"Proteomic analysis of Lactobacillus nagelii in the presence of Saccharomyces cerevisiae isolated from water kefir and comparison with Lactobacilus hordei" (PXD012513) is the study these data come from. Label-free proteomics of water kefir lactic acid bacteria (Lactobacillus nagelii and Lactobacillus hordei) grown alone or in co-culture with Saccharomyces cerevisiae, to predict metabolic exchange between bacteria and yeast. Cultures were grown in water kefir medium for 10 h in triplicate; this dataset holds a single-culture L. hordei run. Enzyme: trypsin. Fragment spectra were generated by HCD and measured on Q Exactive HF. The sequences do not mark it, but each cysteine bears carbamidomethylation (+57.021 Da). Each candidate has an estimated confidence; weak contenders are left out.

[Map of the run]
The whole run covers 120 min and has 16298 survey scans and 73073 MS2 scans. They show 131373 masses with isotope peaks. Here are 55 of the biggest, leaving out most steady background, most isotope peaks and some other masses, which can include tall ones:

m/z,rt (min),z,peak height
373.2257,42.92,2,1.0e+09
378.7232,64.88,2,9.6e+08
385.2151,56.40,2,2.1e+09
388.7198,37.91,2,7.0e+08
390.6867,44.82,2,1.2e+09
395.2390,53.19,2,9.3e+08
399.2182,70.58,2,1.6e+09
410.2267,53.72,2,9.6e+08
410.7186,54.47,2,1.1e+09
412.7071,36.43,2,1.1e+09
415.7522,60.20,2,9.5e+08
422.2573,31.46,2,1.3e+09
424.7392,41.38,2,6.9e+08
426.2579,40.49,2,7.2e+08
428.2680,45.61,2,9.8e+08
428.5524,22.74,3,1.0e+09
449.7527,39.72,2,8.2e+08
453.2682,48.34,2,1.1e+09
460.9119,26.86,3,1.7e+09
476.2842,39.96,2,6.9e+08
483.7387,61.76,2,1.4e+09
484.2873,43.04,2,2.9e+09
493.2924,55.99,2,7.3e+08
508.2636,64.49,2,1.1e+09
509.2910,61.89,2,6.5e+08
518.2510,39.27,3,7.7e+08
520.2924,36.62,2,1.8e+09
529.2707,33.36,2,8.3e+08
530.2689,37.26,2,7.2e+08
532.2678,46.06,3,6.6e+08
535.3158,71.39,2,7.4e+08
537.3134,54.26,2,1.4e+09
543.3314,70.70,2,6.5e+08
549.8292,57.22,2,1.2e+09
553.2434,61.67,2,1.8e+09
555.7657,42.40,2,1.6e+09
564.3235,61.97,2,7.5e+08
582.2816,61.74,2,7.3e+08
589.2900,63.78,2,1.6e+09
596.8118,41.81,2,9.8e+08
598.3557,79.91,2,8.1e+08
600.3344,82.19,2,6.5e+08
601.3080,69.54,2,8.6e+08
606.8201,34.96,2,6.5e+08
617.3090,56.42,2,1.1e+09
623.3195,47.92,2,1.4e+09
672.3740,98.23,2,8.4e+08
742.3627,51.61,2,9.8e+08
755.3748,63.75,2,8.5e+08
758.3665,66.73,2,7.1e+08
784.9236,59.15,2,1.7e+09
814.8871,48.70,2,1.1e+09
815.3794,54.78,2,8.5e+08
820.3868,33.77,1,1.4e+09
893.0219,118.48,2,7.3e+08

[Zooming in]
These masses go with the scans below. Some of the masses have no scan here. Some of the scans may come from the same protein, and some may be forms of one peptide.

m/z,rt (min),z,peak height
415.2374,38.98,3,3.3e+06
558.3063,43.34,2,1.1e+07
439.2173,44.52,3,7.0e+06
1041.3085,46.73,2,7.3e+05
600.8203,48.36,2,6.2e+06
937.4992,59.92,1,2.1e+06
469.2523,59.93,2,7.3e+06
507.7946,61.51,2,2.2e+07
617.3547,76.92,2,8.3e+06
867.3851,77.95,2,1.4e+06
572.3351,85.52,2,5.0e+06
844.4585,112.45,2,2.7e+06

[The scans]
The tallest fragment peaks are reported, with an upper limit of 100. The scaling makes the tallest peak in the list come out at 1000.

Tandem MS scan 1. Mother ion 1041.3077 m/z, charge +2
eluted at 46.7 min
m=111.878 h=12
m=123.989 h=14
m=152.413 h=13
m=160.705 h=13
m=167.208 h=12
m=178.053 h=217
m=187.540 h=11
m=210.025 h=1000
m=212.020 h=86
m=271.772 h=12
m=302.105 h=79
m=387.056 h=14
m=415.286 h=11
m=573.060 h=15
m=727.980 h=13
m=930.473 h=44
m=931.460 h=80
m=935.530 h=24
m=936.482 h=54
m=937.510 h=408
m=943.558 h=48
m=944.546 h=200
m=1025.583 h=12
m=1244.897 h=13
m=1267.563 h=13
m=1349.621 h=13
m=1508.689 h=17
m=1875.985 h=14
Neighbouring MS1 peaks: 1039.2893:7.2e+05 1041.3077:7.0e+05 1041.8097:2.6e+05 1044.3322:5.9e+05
Leading candidate: none found

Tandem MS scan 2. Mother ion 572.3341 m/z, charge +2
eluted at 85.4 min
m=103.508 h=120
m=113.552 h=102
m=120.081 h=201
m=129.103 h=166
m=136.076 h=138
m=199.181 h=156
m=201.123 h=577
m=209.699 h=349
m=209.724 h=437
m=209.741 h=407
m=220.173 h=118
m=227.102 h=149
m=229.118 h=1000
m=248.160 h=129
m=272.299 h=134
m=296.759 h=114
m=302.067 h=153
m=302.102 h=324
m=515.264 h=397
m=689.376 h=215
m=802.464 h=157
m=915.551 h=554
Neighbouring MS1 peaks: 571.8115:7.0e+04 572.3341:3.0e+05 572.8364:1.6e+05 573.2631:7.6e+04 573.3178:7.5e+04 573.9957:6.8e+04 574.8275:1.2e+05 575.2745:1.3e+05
Leading candidate: VEILNVIDTK
Confidence in the match: very likely
From: Universal stress protein (BSQ49_03415, A0A3S6QN21, Liquorilactobacillus hordei)
Ion assignments:
229.118  b2
201.123  a2
915.551  y8
689.376  y6
129.103  y1-H2O
802.464  y7
248.160  y2

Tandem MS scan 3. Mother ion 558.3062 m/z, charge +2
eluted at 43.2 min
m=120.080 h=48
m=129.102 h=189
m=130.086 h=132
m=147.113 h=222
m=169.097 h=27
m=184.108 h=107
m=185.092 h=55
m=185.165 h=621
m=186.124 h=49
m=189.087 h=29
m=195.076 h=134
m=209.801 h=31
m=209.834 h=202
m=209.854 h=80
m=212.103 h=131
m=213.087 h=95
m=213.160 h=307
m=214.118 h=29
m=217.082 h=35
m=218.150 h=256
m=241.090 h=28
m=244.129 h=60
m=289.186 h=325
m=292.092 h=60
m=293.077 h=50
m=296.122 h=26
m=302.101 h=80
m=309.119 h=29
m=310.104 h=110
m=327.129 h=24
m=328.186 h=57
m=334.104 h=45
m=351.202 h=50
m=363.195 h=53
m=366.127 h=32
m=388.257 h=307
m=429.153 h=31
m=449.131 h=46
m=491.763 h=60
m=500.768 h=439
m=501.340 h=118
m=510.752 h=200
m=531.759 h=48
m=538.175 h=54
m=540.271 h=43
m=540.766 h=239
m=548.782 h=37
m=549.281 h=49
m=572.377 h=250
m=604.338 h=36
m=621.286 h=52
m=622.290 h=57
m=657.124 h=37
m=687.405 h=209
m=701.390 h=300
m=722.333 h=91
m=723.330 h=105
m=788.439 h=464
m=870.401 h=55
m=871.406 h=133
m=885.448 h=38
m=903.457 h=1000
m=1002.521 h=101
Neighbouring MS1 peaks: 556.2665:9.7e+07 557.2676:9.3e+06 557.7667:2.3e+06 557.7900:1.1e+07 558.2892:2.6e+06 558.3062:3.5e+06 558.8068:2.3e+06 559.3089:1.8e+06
Leading candidate: IVDSPQITSR
Confidence in the match: near certain
From: Ribonuclease J (rnj, A0A3Q8CYS2, Liquorilactobacillus hordei)
Ion assignments:
903.457  y8
185.165  a2
788.439  y7
213.160  b2
701.390  y6
1002.521  y9
328.186  b3
363.195  y3
351.202  y6++
885.448  y8-H2O
604.338  y5

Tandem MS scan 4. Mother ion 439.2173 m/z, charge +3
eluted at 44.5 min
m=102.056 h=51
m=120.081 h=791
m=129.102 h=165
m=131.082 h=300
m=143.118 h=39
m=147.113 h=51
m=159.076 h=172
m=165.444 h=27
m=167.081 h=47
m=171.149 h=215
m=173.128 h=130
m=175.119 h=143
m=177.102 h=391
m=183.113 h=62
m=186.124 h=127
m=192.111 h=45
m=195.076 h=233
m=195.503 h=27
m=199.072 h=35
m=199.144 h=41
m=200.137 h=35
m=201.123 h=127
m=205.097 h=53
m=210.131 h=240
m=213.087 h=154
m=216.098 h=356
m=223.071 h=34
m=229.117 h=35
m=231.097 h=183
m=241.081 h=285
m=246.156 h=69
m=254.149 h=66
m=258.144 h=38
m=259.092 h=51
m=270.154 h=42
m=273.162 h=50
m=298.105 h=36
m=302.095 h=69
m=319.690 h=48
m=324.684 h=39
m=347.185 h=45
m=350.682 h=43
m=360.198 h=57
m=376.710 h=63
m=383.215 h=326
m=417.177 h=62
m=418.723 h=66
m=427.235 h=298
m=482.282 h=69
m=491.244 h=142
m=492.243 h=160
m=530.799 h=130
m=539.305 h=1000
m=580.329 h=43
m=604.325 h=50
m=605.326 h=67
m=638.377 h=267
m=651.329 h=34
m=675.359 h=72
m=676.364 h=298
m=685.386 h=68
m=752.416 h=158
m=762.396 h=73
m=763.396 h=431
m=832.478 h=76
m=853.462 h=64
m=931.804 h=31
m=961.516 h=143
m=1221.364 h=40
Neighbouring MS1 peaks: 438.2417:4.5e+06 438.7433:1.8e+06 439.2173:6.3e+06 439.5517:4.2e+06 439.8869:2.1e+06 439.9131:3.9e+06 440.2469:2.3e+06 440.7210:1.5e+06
Leading candidate: EEGFTNVGVHAR
Confidence in the match: near certain
From: Universal stress protein (BSQ49_03415, A0A3S6QN21, Liquorilactobacillus hordei)
Ion assignments:
539.305  y5
120.081  imm(F)
177.102  GF-CO internal
216.098  TN internal
383.215  y3
427.235  y8++
241.081  b2-H2O
638.377  y6
231.097  a2
752.416  y7
175.119  y1
482.282  y4
246.156  y2
418.723  y8-NH3++
853.462  y8
376.710  y7++
205.097  GF internal
102.056  a1
259.092  b2
319.690  y6++
192.111  y3++
270.154  y5++
298.105  b3-H2O
Another precursor seems to contribute: ISALMGQR/2 at m/z 438.24, with b2 201.123, y3 360.198, y5 604.325, y6 675.359, y7 762.396

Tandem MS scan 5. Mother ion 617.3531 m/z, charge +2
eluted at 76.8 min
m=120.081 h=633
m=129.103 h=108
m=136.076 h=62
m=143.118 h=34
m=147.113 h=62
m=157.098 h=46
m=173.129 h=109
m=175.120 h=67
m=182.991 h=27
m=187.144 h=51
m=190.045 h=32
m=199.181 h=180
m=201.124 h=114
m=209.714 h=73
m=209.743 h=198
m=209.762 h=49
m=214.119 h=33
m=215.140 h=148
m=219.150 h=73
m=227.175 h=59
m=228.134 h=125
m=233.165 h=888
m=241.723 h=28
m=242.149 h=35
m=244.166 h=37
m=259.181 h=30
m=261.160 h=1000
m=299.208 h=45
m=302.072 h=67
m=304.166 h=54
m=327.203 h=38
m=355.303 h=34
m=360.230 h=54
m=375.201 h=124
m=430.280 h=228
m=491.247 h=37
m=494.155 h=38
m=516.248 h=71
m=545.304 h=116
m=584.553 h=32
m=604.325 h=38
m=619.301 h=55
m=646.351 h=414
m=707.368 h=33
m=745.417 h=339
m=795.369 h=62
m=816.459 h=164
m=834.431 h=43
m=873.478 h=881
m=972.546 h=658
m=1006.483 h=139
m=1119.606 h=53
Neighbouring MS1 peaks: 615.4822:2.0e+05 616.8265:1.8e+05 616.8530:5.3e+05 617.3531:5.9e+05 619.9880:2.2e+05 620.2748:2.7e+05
Leading candidate: IFVGAVTDGVVR as its M+1 isotope
Confidence in the match: near certain
From: Universal stress protein (BSQ49_03415, A0A3S6QN21, Liquorilactobacillus hordei)
Ion assignments:
261.160  b2
233.165  a2
873.478  y9
972.546  y10
120.081  imm(F)
646.351  y6
745.417  y7
430.280  y4
816.459  y8
228.134  VGA internal
375.201  FVGA internal
545.304  y5
201.124  VT internal
173.129  VT-CO internal
129.103  VG-CO internal
175.120  y1
360.230  b3
304.166  FVG internal
1119.606  y11
157.098  VG internal
327.203  VGAV internal

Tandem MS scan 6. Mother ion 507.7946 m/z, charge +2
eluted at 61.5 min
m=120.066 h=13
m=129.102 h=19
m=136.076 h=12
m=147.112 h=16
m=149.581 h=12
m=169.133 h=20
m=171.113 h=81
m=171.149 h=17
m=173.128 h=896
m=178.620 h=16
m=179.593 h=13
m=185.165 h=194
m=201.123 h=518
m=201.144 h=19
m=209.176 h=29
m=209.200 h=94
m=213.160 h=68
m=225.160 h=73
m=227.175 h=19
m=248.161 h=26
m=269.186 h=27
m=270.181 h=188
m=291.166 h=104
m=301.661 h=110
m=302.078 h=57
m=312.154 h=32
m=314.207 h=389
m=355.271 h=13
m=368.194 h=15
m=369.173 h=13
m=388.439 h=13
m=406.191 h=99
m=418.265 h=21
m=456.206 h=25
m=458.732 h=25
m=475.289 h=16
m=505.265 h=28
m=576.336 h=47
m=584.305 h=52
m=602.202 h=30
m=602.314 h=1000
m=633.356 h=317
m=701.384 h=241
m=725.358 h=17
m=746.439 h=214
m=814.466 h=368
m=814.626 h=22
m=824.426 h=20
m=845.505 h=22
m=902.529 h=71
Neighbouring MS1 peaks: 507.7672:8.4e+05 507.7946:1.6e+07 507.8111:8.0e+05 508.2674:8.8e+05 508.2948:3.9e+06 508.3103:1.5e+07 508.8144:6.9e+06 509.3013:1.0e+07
Leading candidate: SILVPVDGSK
Confidence in the match: near certain
From: Universal stress protein (BSQ49_03415, A0A3S6QN21, Liquorilactobacillus hordei)
Ion assignments:
602.314  y6
173.128  a2
201.123  b2
314.207  b3
814.466  y8
701.384  y7
185.165  LV-CO internal
301.661  y6++
291.166  y3
406.191  y4
213.160  LV internal
584.305  y6-H2O
312.154  PVD internal
505.265  y5
456.206  PVDGS internal
227.175  IL internal
129.102  y1-H2O
147.112  y1
369.173  PVDG internal

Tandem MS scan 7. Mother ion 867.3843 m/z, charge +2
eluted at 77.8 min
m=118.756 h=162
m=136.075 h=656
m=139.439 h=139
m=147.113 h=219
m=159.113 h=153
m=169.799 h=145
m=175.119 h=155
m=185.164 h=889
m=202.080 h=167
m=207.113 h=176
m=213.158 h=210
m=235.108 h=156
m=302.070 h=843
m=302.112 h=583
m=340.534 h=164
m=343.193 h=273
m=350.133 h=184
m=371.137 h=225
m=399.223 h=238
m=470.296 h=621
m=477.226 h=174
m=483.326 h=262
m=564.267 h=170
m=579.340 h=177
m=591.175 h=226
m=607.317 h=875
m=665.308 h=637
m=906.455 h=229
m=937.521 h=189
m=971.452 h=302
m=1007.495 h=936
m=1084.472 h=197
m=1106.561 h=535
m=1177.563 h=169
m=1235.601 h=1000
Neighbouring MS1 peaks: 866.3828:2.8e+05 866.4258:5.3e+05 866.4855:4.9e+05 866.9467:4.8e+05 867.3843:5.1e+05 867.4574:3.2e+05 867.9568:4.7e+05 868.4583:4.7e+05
Leading candidate: no reliable match

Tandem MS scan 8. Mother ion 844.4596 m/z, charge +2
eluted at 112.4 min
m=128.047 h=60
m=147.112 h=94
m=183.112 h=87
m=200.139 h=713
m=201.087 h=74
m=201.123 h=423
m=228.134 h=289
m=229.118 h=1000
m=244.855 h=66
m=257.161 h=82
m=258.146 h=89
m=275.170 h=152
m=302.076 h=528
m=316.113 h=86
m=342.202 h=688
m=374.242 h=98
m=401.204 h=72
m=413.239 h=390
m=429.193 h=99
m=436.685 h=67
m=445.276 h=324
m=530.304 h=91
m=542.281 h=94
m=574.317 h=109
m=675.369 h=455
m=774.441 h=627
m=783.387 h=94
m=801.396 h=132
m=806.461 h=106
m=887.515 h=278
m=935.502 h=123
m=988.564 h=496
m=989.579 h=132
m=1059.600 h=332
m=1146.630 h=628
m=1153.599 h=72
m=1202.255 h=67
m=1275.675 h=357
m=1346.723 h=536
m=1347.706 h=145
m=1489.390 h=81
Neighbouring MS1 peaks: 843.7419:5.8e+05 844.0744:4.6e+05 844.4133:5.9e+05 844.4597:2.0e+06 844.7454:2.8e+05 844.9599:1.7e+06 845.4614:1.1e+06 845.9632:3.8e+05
Leading candidate: DLIAESATIVTEAVQK
Confidence in the match: near certain
From: Ribonuclease J (rnj, A0A3Q8CYS2, Liquorilactobacillus hordei)
Ion assignments:
229.118  b2
200.139  VQ-CO internal
342.202  b3
1146.630  y11
774.441  y7
1346.723  y13
988.564  y9
675.369  y6
201.123  a2
413.239  b4
1275.675  y12
1059.600  y10
445.276  y4
228.134  VQ internal
887.515  y8
275.170  y2
801.396  b8
574.317  y5
374.242  y3
542.281  b5
147.112  y1
783.387  b8-H2O
530.304  y10++
258.146  y2-NH3
257.161  y2-H2O
201.087  AE internal
401.204  IAES internal

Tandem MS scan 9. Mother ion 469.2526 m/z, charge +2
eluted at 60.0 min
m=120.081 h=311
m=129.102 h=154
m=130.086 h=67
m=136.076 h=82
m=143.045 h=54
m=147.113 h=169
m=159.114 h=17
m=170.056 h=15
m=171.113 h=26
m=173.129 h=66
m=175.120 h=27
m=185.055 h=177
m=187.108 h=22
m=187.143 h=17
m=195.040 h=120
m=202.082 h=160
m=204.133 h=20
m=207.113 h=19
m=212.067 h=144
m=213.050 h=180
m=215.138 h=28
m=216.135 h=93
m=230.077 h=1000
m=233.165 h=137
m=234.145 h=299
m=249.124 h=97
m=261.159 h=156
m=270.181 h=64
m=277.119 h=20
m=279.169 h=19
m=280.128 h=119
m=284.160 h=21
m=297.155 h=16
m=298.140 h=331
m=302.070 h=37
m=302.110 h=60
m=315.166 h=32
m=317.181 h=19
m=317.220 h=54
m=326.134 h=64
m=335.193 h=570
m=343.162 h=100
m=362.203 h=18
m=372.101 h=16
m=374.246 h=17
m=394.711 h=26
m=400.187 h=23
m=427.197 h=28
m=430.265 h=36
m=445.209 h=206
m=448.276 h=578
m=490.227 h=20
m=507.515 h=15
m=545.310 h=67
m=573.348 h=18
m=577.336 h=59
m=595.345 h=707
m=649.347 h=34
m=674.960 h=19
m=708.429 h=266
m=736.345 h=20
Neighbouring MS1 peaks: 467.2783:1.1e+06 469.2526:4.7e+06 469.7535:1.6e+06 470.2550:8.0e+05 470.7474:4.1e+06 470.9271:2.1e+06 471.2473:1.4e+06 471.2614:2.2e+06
Leading candidate: DNIFITSK
Confidence in the match: near certain
From: Ribonuclease J (rnj, A0A3Q8CYS2, Liquorilactobacillus hordei)
Ion assignments:
230.077  b2
595.345  y5
448.276  y4
335.193  y3
120.081  imm(F)
234.145  y2
708.429  y6
213.050  b2-NH3
147.113  y1
202.082  a2
261.159  IF internal
129.102  y1-H2O
212.067  b2-H2O
233.165  IF-CO internal
343.162  b3
216.135  y2-H2O
130.086  y1-NH3
326.134  b3-NH3
577.336  y5-H2O
430.265  y4-H2O
315.166  a3
215.138  IT internal
490.227  b4
317.181  y3-H2O
187.143  IT-CO internal
374.246  IFI internal

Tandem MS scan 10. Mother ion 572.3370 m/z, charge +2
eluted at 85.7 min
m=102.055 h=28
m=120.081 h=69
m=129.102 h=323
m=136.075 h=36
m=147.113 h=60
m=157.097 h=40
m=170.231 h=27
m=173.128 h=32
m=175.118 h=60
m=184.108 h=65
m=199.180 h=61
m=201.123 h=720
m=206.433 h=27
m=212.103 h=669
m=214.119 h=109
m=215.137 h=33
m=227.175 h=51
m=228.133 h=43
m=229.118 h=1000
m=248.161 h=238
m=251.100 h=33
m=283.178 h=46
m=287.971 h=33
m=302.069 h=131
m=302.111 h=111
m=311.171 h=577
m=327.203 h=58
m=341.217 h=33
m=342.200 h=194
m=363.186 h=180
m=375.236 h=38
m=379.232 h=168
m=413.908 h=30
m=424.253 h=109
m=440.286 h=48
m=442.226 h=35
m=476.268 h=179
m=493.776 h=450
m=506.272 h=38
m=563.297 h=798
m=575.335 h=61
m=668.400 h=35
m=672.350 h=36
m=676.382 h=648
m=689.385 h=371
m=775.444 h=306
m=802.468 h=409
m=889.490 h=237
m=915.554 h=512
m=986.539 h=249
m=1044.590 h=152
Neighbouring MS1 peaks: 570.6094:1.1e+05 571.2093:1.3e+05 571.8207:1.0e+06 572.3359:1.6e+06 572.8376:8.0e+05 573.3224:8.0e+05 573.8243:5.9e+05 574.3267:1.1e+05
The same precursor as scan 2 and at about the same time. Shared peaks include that scan's b2, y2, y6, y7 and y8.
Leading candidate: VEILNVIDTK
Confidence in the match: near certain
From: Universal stress protein (BSQ49_03415, A0A3S6QN21, Liquorilactobacillus hordei)
Ion assignments:
229.118  b2
201.123  a2
915.554  y8
802.468  y7
689.385  y6
129.102  y1-H2O
248.161  y2
342.200  b3
363.186  y3
476.268  y4
1044.590  y9
214.119  NV internal
199.180  IL-CO internal
575.335  y5
147.113  y1
327.203  LNV internal
227.175  IL internal
440.286  ILNV internal
228.133  LN internal
672.350  y6-NH3
442.226  NVID internal
668.400  b6
341.217  ILN internal
102.055  imm(E)

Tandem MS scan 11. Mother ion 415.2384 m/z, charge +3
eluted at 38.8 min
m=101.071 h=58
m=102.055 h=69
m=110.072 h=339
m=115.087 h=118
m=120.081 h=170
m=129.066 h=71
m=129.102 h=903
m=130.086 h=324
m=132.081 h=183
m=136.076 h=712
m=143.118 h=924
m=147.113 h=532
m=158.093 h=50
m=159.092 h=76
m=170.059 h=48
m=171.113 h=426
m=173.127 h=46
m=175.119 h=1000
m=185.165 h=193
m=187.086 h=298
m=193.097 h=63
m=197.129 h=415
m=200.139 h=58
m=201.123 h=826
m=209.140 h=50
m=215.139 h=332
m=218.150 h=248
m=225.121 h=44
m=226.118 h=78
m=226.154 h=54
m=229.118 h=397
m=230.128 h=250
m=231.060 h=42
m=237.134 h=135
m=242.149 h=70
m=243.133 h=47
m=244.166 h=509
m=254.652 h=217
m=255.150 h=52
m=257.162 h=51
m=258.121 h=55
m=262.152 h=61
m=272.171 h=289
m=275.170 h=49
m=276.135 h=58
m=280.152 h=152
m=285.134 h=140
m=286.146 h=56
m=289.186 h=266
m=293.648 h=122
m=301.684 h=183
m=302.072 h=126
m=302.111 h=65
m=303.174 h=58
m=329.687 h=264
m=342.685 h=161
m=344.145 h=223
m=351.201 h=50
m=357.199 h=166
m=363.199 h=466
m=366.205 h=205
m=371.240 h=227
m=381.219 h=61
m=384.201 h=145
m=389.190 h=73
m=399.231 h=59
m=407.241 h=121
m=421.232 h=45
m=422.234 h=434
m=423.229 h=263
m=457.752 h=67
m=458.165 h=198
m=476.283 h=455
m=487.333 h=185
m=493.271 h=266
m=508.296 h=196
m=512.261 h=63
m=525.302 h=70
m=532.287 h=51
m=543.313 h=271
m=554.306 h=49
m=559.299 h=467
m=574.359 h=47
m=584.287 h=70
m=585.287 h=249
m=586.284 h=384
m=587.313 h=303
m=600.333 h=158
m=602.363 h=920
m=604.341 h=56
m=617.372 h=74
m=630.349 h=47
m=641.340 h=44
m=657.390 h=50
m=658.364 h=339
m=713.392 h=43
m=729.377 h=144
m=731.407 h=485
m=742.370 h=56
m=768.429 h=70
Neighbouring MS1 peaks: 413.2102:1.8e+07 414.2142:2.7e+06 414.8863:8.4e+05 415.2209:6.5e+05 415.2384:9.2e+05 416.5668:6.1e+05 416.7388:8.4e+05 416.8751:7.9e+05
Relative to scan 3, the neutral mass is about 128.10 Da heavier. Shared peaks include scan 3's y3, y5 and y6++.
Leading candidate: KIVDSPQITSR
Confidence in the match: near certain
From: Ribonuclease J (rnj, A0A3Q8CYS2, Liquorilactobacillus hordei)
Ion assignments:
175.119  y1
363.199  y3
476.283  y4
587.313  y5-NH3
543.313  b5
342.685  y6-NH3++
768.429  b7
525.302  b5-H2O
262.152  y2
101.071  imm(Q)
604.341  y5
351.201  y6++
158.093  y1-NH3

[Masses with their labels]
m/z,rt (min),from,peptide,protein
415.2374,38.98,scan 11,KIVDSPQITSR,rnj
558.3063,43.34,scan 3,IVDSPQITSR,rnj
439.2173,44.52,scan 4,EEGFTNVGVHAR,Universal stress protein (A0A3S6QN21)
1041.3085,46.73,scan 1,not assigned,-
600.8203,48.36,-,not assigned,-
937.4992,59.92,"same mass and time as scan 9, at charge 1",DNIFITSK,rnj
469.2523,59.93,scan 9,DNIFITSK,rnj
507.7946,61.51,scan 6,SILVPVDGSK,Universal stress protein (A0A3S6QN21)
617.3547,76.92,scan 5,IFVGAVTDGVVR as its M+1 isotope,Universal stress protein (A0A3S6QN21)
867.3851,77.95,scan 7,not assigned,-
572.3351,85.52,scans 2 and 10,VEILNVIDTK,Universal stress protein (A0A3S6QN21)
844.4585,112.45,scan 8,DLIAESATIVTEAVQK,rnj

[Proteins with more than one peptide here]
- Scans 2, 4, 5, 6 and 10: 4 peptides of Universal stress protein (BSQ49_03415, A0A3S6QN21, Liquorilactobacillus hordei). These scans cover residues 7-16, 36-45, 83-94 and 128-139 of its 149 residues.
- Scans 3, 8, 9 and 11: 4 peptides of Ribonuclease J (rnj, A0A3Q8CYS2, Liquorilactobacillus hordei). These scans cover residues 408-415, 476-486 and 496-511 of its 562 residues.